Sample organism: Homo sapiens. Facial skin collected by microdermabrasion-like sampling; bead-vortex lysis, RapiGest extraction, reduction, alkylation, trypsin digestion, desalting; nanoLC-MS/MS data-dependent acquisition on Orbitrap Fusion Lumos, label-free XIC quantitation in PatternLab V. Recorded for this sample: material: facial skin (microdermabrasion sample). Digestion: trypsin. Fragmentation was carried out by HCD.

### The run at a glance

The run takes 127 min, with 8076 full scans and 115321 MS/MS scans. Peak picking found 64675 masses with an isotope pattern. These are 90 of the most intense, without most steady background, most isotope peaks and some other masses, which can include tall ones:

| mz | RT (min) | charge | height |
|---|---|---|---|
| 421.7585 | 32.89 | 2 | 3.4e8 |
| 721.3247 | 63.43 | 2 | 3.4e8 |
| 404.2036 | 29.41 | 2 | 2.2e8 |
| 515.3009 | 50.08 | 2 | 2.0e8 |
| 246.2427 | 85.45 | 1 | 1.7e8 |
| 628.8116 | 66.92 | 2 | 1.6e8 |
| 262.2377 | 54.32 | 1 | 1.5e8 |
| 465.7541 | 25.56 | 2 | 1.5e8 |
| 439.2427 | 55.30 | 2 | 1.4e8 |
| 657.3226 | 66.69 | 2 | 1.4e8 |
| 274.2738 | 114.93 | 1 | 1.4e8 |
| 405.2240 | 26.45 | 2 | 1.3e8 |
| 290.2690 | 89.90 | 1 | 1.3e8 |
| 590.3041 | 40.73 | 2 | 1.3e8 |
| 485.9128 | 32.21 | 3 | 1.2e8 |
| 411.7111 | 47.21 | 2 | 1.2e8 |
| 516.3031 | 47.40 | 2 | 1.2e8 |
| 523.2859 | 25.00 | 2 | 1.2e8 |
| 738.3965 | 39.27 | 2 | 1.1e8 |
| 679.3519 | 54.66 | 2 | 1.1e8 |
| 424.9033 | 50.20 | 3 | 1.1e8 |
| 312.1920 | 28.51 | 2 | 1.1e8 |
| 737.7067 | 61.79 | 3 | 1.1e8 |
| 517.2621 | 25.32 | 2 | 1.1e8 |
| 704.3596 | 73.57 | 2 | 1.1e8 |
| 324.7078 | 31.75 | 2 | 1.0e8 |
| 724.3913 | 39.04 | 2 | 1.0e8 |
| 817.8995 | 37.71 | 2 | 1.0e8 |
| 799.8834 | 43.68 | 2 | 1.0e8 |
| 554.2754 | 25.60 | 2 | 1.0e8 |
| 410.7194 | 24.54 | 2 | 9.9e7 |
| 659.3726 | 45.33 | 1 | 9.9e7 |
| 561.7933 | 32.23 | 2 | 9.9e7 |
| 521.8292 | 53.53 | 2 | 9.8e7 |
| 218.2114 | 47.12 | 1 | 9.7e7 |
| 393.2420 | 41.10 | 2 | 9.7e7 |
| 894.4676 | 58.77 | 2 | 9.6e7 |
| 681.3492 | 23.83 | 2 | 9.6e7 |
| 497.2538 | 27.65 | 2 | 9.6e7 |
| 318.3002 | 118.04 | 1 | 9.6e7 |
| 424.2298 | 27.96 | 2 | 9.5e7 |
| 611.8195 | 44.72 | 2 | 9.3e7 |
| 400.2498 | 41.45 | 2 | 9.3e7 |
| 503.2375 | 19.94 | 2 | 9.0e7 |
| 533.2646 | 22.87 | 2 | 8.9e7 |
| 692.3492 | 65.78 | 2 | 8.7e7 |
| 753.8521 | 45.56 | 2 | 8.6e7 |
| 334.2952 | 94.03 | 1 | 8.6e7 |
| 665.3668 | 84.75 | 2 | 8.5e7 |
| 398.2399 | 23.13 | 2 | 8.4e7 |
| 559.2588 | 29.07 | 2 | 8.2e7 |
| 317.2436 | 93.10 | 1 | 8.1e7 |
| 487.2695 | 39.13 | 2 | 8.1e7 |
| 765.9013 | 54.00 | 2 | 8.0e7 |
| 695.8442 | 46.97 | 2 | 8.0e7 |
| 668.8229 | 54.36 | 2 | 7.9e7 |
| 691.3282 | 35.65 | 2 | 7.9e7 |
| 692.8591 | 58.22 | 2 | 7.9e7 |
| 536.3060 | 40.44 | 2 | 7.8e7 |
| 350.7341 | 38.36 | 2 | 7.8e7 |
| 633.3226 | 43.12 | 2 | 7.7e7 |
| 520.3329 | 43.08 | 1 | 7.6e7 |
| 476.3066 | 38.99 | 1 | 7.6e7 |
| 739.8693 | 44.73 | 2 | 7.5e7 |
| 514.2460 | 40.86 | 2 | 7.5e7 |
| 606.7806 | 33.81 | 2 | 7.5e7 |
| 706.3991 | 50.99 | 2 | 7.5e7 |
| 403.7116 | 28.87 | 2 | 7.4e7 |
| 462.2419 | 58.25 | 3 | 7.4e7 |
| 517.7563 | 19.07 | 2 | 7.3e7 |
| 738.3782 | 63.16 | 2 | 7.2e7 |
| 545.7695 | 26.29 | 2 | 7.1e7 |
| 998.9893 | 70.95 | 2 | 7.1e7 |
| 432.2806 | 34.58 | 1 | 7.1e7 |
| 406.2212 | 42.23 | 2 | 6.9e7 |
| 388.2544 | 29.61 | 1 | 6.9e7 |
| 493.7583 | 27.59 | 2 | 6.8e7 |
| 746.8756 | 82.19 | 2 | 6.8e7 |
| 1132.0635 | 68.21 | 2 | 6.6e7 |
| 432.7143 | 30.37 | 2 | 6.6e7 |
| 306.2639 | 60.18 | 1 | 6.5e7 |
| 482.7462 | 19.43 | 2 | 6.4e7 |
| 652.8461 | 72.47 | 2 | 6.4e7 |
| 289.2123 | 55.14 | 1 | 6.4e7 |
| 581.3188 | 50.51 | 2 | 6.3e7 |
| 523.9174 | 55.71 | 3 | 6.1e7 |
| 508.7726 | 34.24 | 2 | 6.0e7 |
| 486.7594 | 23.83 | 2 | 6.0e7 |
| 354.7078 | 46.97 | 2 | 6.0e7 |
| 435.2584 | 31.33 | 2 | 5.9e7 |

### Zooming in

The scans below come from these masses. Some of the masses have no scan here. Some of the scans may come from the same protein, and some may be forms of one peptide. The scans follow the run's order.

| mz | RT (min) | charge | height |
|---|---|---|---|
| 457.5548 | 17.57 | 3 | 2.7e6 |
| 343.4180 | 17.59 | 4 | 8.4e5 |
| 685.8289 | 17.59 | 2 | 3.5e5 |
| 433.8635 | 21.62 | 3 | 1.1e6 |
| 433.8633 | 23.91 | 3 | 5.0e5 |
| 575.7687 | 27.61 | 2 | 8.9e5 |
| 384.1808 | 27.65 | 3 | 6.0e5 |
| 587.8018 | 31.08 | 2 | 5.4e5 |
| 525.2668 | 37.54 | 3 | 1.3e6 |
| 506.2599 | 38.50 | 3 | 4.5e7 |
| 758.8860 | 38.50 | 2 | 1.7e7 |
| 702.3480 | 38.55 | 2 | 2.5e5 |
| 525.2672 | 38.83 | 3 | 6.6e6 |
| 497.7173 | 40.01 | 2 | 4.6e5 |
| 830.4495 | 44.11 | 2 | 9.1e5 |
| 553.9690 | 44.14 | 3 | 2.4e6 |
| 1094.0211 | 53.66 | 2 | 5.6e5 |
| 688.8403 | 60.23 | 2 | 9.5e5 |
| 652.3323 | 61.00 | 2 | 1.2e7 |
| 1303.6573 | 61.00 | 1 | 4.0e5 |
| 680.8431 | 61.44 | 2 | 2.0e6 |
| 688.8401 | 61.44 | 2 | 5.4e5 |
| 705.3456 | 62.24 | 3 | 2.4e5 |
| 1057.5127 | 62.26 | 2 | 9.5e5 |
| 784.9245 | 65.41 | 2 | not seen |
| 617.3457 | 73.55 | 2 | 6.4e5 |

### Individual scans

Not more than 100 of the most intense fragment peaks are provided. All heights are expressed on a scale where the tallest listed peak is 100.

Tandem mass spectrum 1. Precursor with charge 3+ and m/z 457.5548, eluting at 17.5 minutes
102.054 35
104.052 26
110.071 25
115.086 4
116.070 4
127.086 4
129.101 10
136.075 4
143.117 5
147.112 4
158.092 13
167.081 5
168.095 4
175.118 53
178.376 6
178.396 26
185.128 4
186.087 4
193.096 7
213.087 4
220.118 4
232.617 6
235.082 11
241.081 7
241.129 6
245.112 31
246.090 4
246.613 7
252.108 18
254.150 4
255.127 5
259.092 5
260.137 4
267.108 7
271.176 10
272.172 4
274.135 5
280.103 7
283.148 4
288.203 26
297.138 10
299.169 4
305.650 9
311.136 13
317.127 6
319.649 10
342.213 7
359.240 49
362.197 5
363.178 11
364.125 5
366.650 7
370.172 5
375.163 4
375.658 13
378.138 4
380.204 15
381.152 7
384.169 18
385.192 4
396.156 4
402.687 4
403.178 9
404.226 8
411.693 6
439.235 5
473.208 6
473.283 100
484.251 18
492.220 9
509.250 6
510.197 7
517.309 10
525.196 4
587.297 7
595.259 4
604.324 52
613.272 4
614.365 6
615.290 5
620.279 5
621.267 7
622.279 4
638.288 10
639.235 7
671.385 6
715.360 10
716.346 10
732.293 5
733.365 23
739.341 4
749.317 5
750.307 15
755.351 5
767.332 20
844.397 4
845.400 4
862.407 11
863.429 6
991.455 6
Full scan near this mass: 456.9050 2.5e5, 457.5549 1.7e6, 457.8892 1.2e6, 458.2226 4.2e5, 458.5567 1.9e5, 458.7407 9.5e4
Proposed sequence: KNHEEEMNALR - 0.99
Source protein: Keratin, type I cytoskeletal 17 (KRT17, Q04695) (or a close relative)
Peak annotations:
imm(E): 102.054
imm(M): 104.052
imm(H): 110.071
y1-NH3: 158.092
y1: 175.118
internal AL: 185.128
internal NA: 186.087
internal EE-H2O: 241.081
internal MN: 246.090
b4-NH3++: 246.613
internal NH: 252.108
b4++: 255.127
internal EE: 259.092
internal HE: 267.108
y2-NH3: 271.176
y2: 288.203
internal NAL: 299.169
b5-NH3++: 311.136
internal MNA: 317.127
b5++: 319.649
y3-NH3: 342.213
y3: 359.240
b3-H2O: 362.197
b3-NH3: 363.178
b6-H2O++: 375.163
b6-NH3++: 375.658
b3: 380.204
internal NHE: 381.152
b6++: 384.169
y4: 473.283
b4-NH3: 492.220
b4: 509.250
internal NHEE: 510.197
internal HEEE: 525.196
y5-NH3: 587.297
y5: 604.324
y10-NH3++: 613.272
b5-H2O: 620.279
b5-NH3: 621.267
b5: 638.288
y6-H2O: 715.360
y6-NH3: 716.346
y6: 733.365
a6: 739.341
b6-H2O: 749.317
b6-NH3: 750.307
b6: 767.332
y7-H2O: 844.397
y7-H2O isotope: 845.400
y7: 862.407
y8: 991.455

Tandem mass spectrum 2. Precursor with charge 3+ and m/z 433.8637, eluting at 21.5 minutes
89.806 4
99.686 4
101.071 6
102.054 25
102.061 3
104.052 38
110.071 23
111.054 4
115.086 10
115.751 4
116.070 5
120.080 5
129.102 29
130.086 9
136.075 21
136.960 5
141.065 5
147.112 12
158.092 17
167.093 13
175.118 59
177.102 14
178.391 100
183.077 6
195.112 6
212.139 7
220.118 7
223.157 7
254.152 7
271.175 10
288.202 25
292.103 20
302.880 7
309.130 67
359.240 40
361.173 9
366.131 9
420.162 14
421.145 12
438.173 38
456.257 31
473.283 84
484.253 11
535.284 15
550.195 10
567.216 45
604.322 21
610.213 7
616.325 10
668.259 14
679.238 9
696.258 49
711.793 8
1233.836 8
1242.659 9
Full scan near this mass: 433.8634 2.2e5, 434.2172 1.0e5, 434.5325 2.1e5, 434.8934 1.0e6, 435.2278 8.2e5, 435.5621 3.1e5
Proposed sequence: [Carbamidomethyl]-NHEEEMNALR - 0.40; alternatively NH[Carbamidomethyl]EEEMNALR - 0.30
Source protein: Keratin, type I cytoskeletal 17 (KRT17, Q04695) (or a close relative), if the peptide is right
Peak annotations under the best match:
imm(E): 102.054
imm(M): 104.052
imm(H): 110.071
y1-NH3: 158.092
y1: 175.118
y2-NH3: 271.175
y2: 288.202
b2-NH3: 292.103
b2: 309.130
y3: 359.240
b3-H2O: 420.162
b3-NH3: 421.145
b3: 438.173
y4-NH3: 456.257
y4: 473.283
b4: 567.216
y5: 604.322
a5: 668.259
b5-NH3: 679.238
b5: 696.258

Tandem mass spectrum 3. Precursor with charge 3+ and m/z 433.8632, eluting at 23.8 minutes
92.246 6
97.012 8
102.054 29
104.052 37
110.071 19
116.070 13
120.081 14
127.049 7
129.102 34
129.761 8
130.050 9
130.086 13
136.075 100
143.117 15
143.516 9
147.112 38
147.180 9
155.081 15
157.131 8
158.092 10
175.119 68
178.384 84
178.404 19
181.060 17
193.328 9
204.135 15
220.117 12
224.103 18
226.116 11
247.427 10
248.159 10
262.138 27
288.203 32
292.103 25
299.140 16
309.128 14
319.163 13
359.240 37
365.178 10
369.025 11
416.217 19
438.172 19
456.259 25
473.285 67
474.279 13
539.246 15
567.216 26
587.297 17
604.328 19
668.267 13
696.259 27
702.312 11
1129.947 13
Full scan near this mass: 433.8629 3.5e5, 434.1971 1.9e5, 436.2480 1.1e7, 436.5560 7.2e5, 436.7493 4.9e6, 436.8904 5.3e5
Proposed sequence: [Carbamidomethyl]-NHEEEMNALR - 0.45; alternatively NH[Carbamidomethyl]EEEMNALR - 0.30
Source protein: Keratin, type I cytoskeletal 17 (KRT17, Q04695) (or a close relative), if the peptide is right
Peak annotations under the best match:
imm(E): 102.054
imm(M): 104.052
imm(H): 110.071
y1-NH3: 158.092
y1: 175.119
y2: 288.203
b2-NH3: 292.103
b2: 309.128
y3: 359.240
b3: 438.172
y4-NH3: 456.259
y4: 473.285
b4: 567.216
y5-NH3: 587.297
y5: 604.328
a5: 668.267
b5: 696.259

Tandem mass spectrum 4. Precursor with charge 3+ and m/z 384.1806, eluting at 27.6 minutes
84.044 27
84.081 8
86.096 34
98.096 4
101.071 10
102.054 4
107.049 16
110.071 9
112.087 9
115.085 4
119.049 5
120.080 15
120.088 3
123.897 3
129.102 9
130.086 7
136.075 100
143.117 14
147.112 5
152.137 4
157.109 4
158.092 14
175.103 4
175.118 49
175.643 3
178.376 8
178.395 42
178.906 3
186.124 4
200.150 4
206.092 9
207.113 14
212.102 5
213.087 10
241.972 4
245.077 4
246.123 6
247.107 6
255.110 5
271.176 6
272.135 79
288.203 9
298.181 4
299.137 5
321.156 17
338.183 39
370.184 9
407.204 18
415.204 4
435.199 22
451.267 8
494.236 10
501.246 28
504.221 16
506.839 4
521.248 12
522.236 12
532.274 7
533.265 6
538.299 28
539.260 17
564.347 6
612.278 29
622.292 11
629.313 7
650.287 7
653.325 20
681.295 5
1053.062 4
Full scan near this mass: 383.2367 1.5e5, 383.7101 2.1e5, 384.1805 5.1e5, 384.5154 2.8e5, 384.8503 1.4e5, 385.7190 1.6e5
Proposed sequence: RDYSQYYR - 0.99
Source protein: Keratin, type I cytoskeletal 17 (KRT17, Q04695) (or a close relative)
Peak annotations:
imm(Q-NH3): 84.044
imm(Q): 101.071
imm(R-NH3): 112.087
imm(Y): 136.075
y1-H2O: 157.109
y1-NH3: 158.092
y1: 175.118
b2-NH3: 255.110
b2: 272.135
y2-NH3: 321.156
y2: 338.183
a3: 407.204
b3: 435.199
a4: 494.236
y3: 501.246
b4-H2O: 504.221
b4: 522.236
y4-NH3: 612.278
a5: 622.292
b5: 650.287

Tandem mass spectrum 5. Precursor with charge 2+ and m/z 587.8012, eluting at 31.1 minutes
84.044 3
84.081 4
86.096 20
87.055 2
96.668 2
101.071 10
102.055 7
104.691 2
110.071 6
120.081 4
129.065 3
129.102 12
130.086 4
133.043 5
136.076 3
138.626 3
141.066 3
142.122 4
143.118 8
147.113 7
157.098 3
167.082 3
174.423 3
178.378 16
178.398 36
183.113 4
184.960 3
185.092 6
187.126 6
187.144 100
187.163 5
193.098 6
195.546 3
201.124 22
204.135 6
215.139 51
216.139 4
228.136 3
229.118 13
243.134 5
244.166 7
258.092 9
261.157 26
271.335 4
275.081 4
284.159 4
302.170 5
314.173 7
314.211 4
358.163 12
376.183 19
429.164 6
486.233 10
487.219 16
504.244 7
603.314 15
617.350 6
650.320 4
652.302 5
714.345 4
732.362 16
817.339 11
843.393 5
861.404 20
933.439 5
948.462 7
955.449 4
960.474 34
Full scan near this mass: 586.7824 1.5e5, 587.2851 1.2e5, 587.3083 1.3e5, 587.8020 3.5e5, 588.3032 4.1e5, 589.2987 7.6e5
Proposed sequence: TIVEEVQD[Carbamidomethyl]GK - 0.50
Source protein: Keratin, type I cytoskeletal 17 (KRT17, Q04695) (or a close relative), if the peptide is right
Peak annotations:
imm(E-H2O): 84.044
imm(K-NH3): 84.081
imm(L/I): 86.096
imm(Q): 101.071
imm(E): 102.055
y1-H2O: 129.102
y1-NH3: 130.086
y1: 147.113
a2: 187.144
internal VE-CO: 201.124
y2: 204.135
b2: 215.139
internal VQ: 228.136
internal VE: 229.118
b3: 314.211
y6-NH3++: 358.163
y3: 376.183
y4-H2O: 486.233
y4-NH3: 487.219
y4: 504.244
y5: 603.314
y6-H2O: 714.345
y6: 732.362
y7-H2O: 843.393
y7: 861.404
y8: 960.474

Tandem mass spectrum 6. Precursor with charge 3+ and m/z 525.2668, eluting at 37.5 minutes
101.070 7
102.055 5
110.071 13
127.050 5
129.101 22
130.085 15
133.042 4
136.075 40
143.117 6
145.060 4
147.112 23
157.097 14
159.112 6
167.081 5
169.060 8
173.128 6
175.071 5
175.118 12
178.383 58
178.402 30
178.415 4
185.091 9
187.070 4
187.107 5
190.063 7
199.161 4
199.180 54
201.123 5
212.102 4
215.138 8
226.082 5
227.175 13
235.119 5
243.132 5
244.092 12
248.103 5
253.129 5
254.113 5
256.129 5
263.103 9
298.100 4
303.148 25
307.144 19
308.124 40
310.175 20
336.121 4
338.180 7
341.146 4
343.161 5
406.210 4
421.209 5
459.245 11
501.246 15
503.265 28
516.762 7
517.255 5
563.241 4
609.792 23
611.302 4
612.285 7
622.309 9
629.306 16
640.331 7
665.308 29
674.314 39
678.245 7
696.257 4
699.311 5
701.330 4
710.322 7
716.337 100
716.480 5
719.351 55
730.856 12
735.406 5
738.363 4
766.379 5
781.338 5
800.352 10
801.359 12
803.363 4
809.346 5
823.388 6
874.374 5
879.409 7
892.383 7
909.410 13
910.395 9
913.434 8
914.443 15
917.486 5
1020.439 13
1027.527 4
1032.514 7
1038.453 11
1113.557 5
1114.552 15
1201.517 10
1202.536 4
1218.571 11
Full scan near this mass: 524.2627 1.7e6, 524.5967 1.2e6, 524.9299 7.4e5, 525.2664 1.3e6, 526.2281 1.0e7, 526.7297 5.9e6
Proposed sequence: LLEGEDAH[Carbamidomethyl]LTQYK - 0.70
Source protein: Keratin, type I cytoskeletal 17 (KRT17, Q04695) (or a close relative), if the peptide is right
Peak annotations:
imm(Q): 101.070
imm(E): 102.055
imm(H): 110.071
y1-H2O: 129.101
y1-NH3: 130.085
imm(Y): 136.075
y1: 147.112
a2: 199.180
b2: 227.175
y2: 310.175
y3-NH3: 421.209
y7++: 459.245
y8++: 516.762
y10++: 609.792
y11-H2O++: 665.308
y11++: 674.314
y12++: 730.856
y7: 917.486
y8: 1032.514
y10: 1218.571

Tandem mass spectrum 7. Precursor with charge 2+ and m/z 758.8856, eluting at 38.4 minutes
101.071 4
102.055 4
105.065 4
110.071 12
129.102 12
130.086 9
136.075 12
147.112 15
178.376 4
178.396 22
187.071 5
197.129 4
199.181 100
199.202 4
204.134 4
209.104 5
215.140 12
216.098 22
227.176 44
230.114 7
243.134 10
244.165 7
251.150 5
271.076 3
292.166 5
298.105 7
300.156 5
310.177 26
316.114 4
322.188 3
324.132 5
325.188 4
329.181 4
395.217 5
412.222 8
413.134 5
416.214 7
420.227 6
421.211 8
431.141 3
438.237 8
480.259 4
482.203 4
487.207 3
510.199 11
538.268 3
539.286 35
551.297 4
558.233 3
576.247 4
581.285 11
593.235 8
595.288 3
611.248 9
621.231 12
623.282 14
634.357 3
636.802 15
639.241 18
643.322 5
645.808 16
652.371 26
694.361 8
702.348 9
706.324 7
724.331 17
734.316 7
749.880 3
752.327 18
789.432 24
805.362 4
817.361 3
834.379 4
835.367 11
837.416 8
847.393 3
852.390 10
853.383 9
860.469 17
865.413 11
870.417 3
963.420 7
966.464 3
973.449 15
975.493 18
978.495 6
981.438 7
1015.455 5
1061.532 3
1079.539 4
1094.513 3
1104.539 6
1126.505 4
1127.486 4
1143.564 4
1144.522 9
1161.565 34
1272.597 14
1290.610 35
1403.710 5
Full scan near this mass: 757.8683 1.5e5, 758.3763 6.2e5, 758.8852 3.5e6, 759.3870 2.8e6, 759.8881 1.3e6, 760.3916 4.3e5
Proposed sequence: LLEGEDAHLTQYK - 0.99
Source protein: Keratin, type I cytoskeletal 17 (KRT17, Q04695) (or a close relative)
Peak annotations:
imm(Q): 101.071
imm(E): 102.055
imm(H): 110.071
y1-H2O: 129.102
y1-NH3: 130.086
imm(Y): 136.075
y1: 147.112
internal EG: 187.071
internal LT-H2O: 197.129
a2: 199.181
internal AH: 209.104
internal LT: 215.140
b2: 227.176
internal TQ: 230.114
internal LE: 243.134
internal HL: 251.150
y2-H2O: 292.166
internal EGE-H2O: 298.105
internal LEG: 300.156
y2: 310.177
internal EGE: 316.114
internal AHL: 322.188
internal DAH: 324.132
y6++: 395.217
y3-H2O: 420.227
y3-NH3: 421.211
internal EGED: 431.141
y3: 438.237
internal HLTQ: 480.259
y4: 539.286
y10++: 581.285
y5-H2O: 634.357
y11-H2O++: 636.802
y11++: 645.808
y5: 652.371
y12++: 702.348
parent-H2O++: 749.880
y6: 789.432
a8: 837.416
b8-H2O: 847.393
y7: 860.469
b8: 865.413
y8: 975.493
b9: 978.495
b10-H2O: 1061.532
b10: 1079.539
y9: 1104.539
y10-H2O: 1143.564
y10-NH3: 1144.522
y10: 1161.565
y11-H2O: 1272.597
y11: 1290.610
y12: 1403.710

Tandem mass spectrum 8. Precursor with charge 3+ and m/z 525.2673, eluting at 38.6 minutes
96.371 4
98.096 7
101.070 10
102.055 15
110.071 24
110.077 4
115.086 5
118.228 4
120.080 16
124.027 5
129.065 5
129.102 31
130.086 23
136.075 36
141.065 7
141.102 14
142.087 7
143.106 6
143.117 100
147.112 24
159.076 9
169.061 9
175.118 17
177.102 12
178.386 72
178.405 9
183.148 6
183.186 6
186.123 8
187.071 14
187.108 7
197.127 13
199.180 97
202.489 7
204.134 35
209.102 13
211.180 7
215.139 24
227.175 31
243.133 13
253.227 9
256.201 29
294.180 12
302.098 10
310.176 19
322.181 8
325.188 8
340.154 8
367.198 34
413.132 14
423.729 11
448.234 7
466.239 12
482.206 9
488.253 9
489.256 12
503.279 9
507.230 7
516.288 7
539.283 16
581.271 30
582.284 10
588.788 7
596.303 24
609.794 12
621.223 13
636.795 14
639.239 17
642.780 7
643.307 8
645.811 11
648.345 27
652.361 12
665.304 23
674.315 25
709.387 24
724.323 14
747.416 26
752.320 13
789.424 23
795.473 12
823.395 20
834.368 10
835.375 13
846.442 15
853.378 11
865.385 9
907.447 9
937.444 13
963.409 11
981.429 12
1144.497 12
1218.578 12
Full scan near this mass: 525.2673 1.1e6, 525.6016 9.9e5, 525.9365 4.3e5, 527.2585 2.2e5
Relative to scan 7, the neutral mass is about 57.02 Da heavier. The peaks in common include scan 7's b2, y1, y2, y4 and y5. Moved by the same mass, divided by the ion's charge: that scan's y6 to 846.442, y6++ to 423.729, y10 to 1218.578, y10++ to 609.794, y11++ to 674.315.
Proposed sequence: LLEGEDAH[Carbamidomethyl]LTQYK - 0.50; alternatively LLEGE[Carbamidomethyl]DAHLTQYK - 0.15
Source protein: Keratin, type I cytoskeletal 17 (KRT17, Q04695) (or a close relative), if the peptide is right
Peak annotations under the best match:
imm(Q): 101.070
imm(E): 102.055
imm(H): 110.071
y1-H2O: 129.102
y1-NH3: 130.086
imm(Y): 136.075
y1: 147.112
a2: 199.180
b2: 227.175
internal GED: 302.098
y2: 310.176
y6++: 423.729
y4: 539.283
y9++: 581.271
y10++: 609.794
y5: 652.361
y11-H2O++: 665.304
y11++: 674.315
y6: 846.442
y10: 1218.578

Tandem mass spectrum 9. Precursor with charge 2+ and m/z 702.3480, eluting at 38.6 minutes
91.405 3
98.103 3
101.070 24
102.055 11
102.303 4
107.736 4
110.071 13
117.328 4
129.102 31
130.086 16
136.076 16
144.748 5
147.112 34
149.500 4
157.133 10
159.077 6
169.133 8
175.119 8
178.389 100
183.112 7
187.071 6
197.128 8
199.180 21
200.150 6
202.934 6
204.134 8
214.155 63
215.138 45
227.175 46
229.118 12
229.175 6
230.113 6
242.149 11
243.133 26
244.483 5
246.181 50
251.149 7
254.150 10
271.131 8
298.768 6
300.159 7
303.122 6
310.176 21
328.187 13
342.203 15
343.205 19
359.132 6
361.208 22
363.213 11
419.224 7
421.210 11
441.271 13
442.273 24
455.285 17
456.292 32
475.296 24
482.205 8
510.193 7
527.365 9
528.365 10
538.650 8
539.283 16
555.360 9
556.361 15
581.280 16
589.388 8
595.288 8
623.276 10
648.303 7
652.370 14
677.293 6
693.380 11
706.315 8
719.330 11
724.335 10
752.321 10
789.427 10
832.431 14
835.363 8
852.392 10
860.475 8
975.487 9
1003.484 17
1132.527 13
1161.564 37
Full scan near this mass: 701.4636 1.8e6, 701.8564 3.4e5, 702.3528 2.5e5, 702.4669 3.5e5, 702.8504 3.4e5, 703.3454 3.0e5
Compared with scan 7, the neutral mass is about 113.08 Da lighter. Recurring here: scan 7's y2, y4, y5, y6, y7, y8, y10 and y10++. Moved by the same mass: that scan's b8 to 752.321 (b7 here).
Proposed sequence: LEGEDAHLTQYK - 0.90
Source protein: Keratin, type I cytoskeletal 17 (KRT17, Q04695) (or a close relative)
Peak annotations:
imm(Q): 101.070
imm(E): 102.055
imm(H): 110.071
y1-H2O: 129.102
y1-NH3: 130.086
imm(Y): 136.076
y1: 147.112
a2: 215.138
b2: 243.133
b3: 300.159
y2: 310.176
y3-NH3: 421.210
y4: 539.283
y10++: 581.280
y5: 652.370
b7: 752.321
y6: 789.427
y7: 860.475
y8: 975.487
y10: 1161.564

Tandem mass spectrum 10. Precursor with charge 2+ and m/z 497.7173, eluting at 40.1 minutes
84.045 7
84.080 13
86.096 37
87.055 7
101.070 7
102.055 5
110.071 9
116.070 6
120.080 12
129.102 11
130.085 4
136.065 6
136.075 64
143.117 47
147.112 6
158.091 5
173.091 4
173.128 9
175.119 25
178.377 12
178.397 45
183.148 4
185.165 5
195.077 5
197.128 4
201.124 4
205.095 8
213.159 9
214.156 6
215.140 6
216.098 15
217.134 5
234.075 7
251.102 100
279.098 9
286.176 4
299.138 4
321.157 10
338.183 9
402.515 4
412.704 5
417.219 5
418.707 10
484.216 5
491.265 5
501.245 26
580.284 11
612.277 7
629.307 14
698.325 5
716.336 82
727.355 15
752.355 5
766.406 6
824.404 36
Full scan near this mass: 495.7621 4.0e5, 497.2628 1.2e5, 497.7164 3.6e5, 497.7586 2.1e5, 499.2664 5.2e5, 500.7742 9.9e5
Against scan 4, the neutral mass is about 156.10 Da lighter. The peaks in common include that scan's y1, y2 and y3. Shifted by that mass: scan 4's b3 to 279.098 (b2 here).
Proposed sequence: DYSQYYR - 0.99
Source protein: Keratin, type I cytoskeletal 17 (KRT17, Q04695) (or a close relative)
Peak annotations:
imm(Q-NH3): 84.045
imm(Q): 101.070
imm(Y): 136.075
y1-NH3: 158.091
y1: 175.119
internal SQ: 216.098
a2: 251.102
b2: 279.098
y2-NH3: 321.157
y2: 338.183
y3-NH3: 484.216
y3: 501.245
y4-NH3: 612.277
y4: 629.307
y5-H2O: 698.325
y5: 716.336

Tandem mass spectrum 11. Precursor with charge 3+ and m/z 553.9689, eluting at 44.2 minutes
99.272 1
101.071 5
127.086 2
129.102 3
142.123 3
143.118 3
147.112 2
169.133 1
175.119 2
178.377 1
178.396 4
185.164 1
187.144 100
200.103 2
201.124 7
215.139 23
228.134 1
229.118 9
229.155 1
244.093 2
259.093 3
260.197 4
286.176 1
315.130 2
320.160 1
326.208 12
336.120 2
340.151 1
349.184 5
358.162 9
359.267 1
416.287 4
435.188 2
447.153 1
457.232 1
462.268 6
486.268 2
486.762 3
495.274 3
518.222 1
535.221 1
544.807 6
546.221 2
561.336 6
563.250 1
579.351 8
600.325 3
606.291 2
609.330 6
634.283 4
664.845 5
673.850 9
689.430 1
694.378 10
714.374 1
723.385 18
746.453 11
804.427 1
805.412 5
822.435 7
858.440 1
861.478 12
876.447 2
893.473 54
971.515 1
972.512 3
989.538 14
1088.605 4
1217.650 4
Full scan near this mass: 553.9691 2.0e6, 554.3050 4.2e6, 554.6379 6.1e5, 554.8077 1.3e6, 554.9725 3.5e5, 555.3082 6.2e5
Proposed sequence: TIVEEVQDGKVISSR - 0.99
Source protein: Keratin, type I cytoskeletal 17 (KRT17, Q04695) (or a close relative)
Peak annotations:
imm(Q): 101.071
y1: 175.119
a2: 187.144
internal IS: 201.124
b2: 215.139
internal VQ: 228.134
internal VE: 229.118
internal QD: 244.093
internal EE: 259.093
internal VEE-H2O: 340.151
y3: 349.184
internal VEE: 358.162
internal VEEV: 457.232
y4: 462.268
y9-H2O++: 486.268
y9-NH3++: 486.762
y9++: 495.274
y10++: 544.807
y5: 561.336
y11-H2O++: 600.325
y11++: 609.330
y12-H2O++: 664.845
y12++: 673.850
y6: 689.430
y13-H2O++: 714.374
y13++: 723.385
y7: 746.453
y8: 861.478
y9-NH3: 972.512
y9: 989.538
y10: 1088.605
y11: 1217.650
Probable second peptide in the scan: TIAQDYGVLK/2 at m/z 554.31, with y1 147.112, y2 260.197, b3 286.176, y3 359.267, y4 416.287, y5 579.351, y6 694.378, y7 822.435, y8 893.473

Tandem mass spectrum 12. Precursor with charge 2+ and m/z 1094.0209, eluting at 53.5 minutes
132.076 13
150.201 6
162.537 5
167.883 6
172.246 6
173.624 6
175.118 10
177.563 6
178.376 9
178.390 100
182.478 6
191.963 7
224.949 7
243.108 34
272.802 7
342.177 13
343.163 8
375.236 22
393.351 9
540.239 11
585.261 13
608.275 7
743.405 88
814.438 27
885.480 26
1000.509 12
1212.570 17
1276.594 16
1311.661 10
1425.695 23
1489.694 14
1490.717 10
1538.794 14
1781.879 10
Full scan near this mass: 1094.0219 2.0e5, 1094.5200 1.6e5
Proposed sequence: [Carbamidomethyl]-GQVGGEINVEM[Oxidation]DAAPGVDLSR - 0.70
Source protein: Keratin, type I cytoskeletal 17 (KRT17, Q04695) (or a close relative), if the peptide is right
Peak annotations:
y1: 175.118
b2: 243.108
b3: 342.177
internal NVE: 343.163
y3: 375.236
b6: 585.261
y7: 743.405
y8: 814.438
y9: 885.480
y10: 1000.509
y12: 1276.594
y13-CH4SO: 1311.661
y14-CH4SO: 1425.695
y14: 1489.694
y18-CH4SO: 1781.879

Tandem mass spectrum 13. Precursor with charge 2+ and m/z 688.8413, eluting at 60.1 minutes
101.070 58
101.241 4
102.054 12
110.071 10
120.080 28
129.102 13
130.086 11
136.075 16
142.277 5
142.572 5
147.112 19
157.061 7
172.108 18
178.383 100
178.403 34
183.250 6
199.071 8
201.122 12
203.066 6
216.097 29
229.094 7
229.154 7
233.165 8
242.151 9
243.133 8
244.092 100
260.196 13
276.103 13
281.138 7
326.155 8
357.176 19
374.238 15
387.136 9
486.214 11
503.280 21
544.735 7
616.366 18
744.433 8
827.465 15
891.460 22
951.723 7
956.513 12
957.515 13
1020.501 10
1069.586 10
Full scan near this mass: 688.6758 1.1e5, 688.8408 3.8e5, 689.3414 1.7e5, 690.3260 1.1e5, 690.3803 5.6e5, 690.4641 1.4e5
Proposed sequence: [Carbamidomethyl]-ADLEM[Oxidation]QIENLK - 0.70
Source protein: Keratin, type I cytoskeletal 17 (KRT17, Q04695) (or a close relative), if the peptide is right
Peak annotations:
a1: 101.070
imm(E): 102.054
y1-H2O: 129.102
y1-NH3: 130.086
y1: 147.112
a2: 216.097
internal QI: 242.151
internal LE: 243.133
b2: 244.092
y2: 260.196
b3: 357.176
y3: 374.238
b4: 486.214
y4: 503.280
y5: 616.366
y7-CH4SO: 827.465
y7: 891.460
y8: 1020.501
y9-CH4SO: 1069.586

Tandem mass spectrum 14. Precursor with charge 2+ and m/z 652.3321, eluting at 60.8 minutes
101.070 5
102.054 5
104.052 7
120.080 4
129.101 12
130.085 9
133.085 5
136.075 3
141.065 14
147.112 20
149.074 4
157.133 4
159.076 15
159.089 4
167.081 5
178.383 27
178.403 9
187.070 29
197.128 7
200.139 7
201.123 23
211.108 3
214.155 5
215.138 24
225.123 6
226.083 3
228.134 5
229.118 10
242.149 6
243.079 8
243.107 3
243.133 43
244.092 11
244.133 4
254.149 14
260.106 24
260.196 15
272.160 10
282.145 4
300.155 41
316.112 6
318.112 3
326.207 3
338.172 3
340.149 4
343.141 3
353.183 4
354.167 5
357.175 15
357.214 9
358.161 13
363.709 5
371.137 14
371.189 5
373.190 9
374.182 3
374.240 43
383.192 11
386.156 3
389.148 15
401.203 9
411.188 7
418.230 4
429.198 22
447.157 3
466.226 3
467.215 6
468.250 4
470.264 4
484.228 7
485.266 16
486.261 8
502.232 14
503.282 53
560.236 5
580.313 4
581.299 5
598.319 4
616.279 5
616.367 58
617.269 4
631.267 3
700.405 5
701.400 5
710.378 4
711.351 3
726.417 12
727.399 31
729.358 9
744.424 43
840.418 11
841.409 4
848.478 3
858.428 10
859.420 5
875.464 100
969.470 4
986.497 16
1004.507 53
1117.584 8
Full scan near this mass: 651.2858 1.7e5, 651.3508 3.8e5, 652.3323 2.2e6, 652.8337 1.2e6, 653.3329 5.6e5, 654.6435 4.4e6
Proposed sequence: ADLEMQIENLK - 0.99
Source protein: Keratin, type I cytoskeletal 17 (KRT17, Q04695) (or a close relative)
Peak annotations:
imm(Q): 101.070
imm(E): 102.054
imm(M): 104.052
y1-H2O: 129.101
y1-NH3: 130.085
y1: 147.112
a2: 159.076
b2: 187.070
internal NL-CO: 200.139
internal DL-CO: 201.123
internal QI-CO: 214.155
internal LE-CO: 215.138
internal LE-H2O: 225.123
internal EN-H2O: 226.083
internal NL: 228.134
internal DL: 229.118
internal QI: 242.149
internal LE: 243.133
internal EN: 244.092
internal MQ: 260.106
y2: 260.196
a3: 272.160
b3-H2O: 282.145
b3: 300.155
internal DLE-H2O: 340.149
internal QIE-H2O: 353.183
internal IEN: 357.175
y3-NH3: 357.214
internal DLE: 358.161
y6-H2O++: 363.709
internal EMQ-H2O: 371.137
internal QIE: 371.189
internal MQI: 373.190
y3: 374.240
internal EMQ: 389.148
a4: 401.203
b4-H2O: 411.188
b4: 429.198
internal IENL: 470.264
y4-H2O: 485.266
internal LEMQ: 502.232
y4: 503.282
b5: 560.236
y5: 616.367
y6-H2O: 726.417
y6-NH3: 727.399
y6: 744.424
y7: 875.464
y8-H2O: 986.497
y8: 1004.507
y9: 1117.584

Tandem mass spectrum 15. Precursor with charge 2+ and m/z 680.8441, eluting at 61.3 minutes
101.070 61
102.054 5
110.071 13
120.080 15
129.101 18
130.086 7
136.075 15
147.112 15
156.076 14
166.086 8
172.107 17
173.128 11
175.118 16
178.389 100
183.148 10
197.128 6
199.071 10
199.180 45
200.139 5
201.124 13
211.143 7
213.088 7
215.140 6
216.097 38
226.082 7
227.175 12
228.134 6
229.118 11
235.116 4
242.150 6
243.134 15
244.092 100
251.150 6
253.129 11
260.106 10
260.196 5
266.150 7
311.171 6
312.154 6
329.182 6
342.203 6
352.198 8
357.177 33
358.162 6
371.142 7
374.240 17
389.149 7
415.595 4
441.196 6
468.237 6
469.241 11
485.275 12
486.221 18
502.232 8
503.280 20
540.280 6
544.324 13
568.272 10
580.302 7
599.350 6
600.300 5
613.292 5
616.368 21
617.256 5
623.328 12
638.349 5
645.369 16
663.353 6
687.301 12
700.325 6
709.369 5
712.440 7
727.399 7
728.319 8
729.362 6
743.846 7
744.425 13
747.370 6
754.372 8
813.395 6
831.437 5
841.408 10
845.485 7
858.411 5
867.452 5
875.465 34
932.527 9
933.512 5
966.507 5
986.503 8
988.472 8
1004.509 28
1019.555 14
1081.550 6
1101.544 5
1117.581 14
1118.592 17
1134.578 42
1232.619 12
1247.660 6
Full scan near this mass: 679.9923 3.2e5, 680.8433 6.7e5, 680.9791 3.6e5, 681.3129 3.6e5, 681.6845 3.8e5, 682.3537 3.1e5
Against scan 14, this peptide measures about 57.02 Da heavier. Shared peaks include scan 14's y2, y3, y4, y5, y6, y7, y8 and y9. Shifted by that mass: that scan's b2 to 244.092, b3 to 357.177, b4 to 486.221, b5 to 617.256.
Proposed sequence: [Carbamidomethyl]-ADLEMQIENLK - 0.85
Source protein: Keratin, type I cytoskeletal 17 (KRT17, Q04695) (or a close relative)
Peak annotations:
a1: 101.070
imm(E): 102.054
y1-H2O: 129.101
y1-NH3: 130.086
y1: 147.112
a2: 216.097
b2-H2O: 226.082
b2: 244.092
y2: 260.196
a3: 329.182
b3: 357.177
internal DLE: 358.162
y3: 374.240
internal EMQ: 389.149
y4-H2O: 485.275
b4: 486.221
internal LEMQ: 502.232
y4: 503.280
y5: 616.368
b5: 617.256
y6-NH3: 727.399
y6: 744.425
b7: 858.411
y7: 875.465
y8-H2O: 986.503
y8: 1004.509
y9: 1117.581
y9 isotope: 1118.592
y10: 1232.619

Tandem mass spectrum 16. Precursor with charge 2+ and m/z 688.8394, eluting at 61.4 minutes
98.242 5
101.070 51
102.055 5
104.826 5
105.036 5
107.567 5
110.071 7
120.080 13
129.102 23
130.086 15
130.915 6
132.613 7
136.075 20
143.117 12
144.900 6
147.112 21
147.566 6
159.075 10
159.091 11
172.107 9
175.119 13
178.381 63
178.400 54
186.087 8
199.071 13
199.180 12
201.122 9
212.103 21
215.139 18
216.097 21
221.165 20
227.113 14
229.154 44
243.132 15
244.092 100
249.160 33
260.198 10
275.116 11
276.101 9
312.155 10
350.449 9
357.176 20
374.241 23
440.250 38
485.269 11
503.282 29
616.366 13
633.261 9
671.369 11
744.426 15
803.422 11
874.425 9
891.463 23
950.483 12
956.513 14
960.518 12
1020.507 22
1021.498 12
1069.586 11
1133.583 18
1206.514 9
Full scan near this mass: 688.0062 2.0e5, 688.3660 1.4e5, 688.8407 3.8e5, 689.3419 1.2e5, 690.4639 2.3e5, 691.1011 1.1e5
Relative to scan 15, the neutral mass is about 15.99 Da heavier. Recurring here: scan 15's b2, b3, y1, y2, y3, y4, y5 and y6. Shifted by that mass: that scan's b5 to 633.261, y7 to 891.463, y8 to 1020.507, y9 to 1133.583.
Proposed sequence: [Carbamidomethyl]-ADLEM[Oxidation]QIENLK - 0.70
Source protein: Keratin, type I cytoskeletal 17 (KRT17, Q04695) (or a close relative), if the peptide is right
Peak annotations:
a1: 101.070
imm(E): 102.055
y1-H2O: 129.102
y1-NH3: 130.086
y1: 147.112
a2: 216.097
b2: 244.092
y2: 260.198
b3: 357.176
y3: 374.241
y4-H2O: 485.269
y4: 503.282
y5: 616.366
b5: 633.261
y6: 744.426
y7-NH3: 874.425
y7: 891.463
y8: 1020.507
y9-CH4SO: 1069.586
y9: 1133.583

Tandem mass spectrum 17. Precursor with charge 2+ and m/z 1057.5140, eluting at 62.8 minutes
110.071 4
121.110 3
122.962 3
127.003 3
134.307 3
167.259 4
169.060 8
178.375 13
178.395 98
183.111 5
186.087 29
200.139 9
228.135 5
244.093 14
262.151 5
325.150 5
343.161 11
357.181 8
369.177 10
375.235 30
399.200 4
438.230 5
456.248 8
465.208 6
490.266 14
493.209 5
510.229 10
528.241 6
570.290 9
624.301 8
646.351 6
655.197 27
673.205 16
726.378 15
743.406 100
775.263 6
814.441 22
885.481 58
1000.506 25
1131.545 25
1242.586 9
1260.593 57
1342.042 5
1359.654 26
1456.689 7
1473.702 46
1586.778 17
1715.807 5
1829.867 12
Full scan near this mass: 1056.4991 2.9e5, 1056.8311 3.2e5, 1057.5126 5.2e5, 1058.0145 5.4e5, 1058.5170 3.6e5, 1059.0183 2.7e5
Proposed sequence: GQVGGEINVEMDAAPGVDLSR - 0.99
Source protein: Keratin, type I cytoskeletal 17 (KRT17, Q04695) (or a close relative)
Peak annotations:
b2-NH3: 169.060
b2: 186.087
internal QV-CO: 200.139
internal QV: 228.135
internal GGE: 244.093
y2: 262.151
b4-NH3: 325.150
internal NVE: 343.161
internal PGVD: 369.177
y3: 375.235
b5: 399.200
internal EINV: 456.248
y4: 490.266
b6-H2O: 510.229
b6: 528.241
b7-NH3: 624.301
y6: 646.351
y7-NH3: 726.378
y7: 743.406
y8: 814.441
y9: 885.481
y10: 1000.506
y11: 1131.545
y12-H2O: 1242.586
y12: 1260.593
y13: 1359.654
y14-NH3: 1456.689
y14: 1473.702
y15: 1586.778
y18: 1829.867

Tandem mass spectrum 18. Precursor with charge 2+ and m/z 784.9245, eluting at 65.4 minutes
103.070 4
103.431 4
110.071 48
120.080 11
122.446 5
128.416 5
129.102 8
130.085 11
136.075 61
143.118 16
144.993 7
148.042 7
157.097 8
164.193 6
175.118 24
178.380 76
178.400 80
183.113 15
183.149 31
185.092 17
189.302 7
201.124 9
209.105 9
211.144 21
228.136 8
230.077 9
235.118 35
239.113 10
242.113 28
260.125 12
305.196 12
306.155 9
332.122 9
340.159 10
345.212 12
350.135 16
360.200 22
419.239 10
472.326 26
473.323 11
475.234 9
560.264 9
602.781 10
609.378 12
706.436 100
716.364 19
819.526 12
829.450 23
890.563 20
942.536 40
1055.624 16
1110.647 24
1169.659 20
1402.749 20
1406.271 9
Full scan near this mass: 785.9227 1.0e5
Proposed sequence: VDNANILLQIDNAR - 0.99
Source protein: Keratin, type I cytoskeletal 17 (KRT17, Q04695) (or a close relative)
Peak annotations:
y1: 175.118
y3: 360.200
y4: 475.234
y6: 716.364
y7: 829.450
y8: 942.536
y9: 1055.624
y10: 1169.659

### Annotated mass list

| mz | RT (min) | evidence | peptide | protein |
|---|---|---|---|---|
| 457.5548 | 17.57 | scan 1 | KNHEEEMNALR | KRT17 (or a close relative) |
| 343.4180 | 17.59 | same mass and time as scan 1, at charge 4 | KNHEEEMNALR | KRT17 (or a close relative) |
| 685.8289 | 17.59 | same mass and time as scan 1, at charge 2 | KNHEEEMNALR | KRT17 (or a close relative) |
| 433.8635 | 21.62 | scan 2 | [Carbamidomethyl]-NHEEEMNALR (only a guess) | KRT17 (or a close relative), if the peptide is right |
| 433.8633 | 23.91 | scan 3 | [Carbamidomethyl]-NHEEEMNALR (only a guess) | KRT17 (or a close relative), if the peptide is right |
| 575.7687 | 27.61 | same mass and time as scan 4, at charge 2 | RDYSQYYR | KRT17 (or a close relative) |
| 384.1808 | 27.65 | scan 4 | RDYSQYYR | KRT17 (or a close relative) |
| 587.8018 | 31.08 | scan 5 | TIVEEVQD[Carbamidomethyl]GK (uncertain) | KRT17 (or a close relative), if the peptide is right |
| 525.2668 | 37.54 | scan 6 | LLEGEDAH[Carbamidomethyl]LTQYK (uncertain) | KRT17 (or a close relative), if the peptide is right |
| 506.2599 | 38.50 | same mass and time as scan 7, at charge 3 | LLEGEDAHLTQYK | KRT17 (or a close relative) |
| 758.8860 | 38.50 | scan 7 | LLEGEDAHLTQYK | KRT17 (or a close relative) |
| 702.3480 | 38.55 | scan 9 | LEGEDAHLTQYK | KRT17 (or a close relative) |
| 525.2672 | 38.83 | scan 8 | LLEGEDAH[Carbamidomethyl]LTQYK (uncertain) | KRT17 (or a close relative), if the peptide is right |
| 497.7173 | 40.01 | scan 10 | DYSQYYR | KRT17 (or a close relative) |
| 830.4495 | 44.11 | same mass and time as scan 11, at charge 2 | TIVEEVQDGKVISSR | KRT17 (or a close relative) |
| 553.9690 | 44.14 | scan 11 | TIVEEVQDGKVISSR | KRT17 (or a close relative) |
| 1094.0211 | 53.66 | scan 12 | [Carbamidomethyl]-GQVGGEINVEM[Oxidation]DAAPGVDLSR (uncertain) | KRT17 (or a close relative), if the peptide is right |
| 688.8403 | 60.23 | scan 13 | [Carbamidomethyl]-ADLEM[Oxidation]QIENLK (uncertain) | KRT17 (or a close relative), if the peptide is right |
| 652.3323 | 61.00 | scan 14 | ADLEMQIENLK | KRT17 (or a close relative) |
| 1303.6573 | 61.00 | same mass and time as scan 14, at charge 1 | ADLEMQIENLK | KRT17 (or a close relative) |
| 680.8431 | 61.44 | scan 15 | [Carbamidomethyl]-ADLEMQIENLK | KRT17 (or a close relative) |
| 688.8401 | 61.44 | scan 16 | [Carbamidomethyl]-ADLEM[Oxidation]QIENLK (uncertain) | KRT17 (or a close relative), if the peptide is right |
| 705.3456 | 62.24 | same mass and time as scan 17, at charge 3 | GQVGGEINVEMDAAPGVDLSR | KRT17 (or a close relative) |
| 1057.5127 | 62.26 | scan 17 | GQVGGEINVEMDAAPGVDLSR | KRT17 (or a close relative) |
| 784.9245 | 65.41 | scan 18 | VDNANILLQIDNAR | KRT17 (or a close relative) |
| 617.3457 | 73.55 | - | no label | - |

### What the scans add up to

- Scans 1, 4, 7, 9, 10, 11, 14, 15, 17 and 18: 9 peptides of Keratin, type I cytoskeletal 17 (KRT17, Q04695). These scans cover residues 129-136, 150-163, 202-212, 220-251, 387-399 and 410-424 of its 432 residues. 1 of the peptides could also come from a close relative. Scans 2, 3, 5, 6, 8, 12, 13 and 16 may belong here too.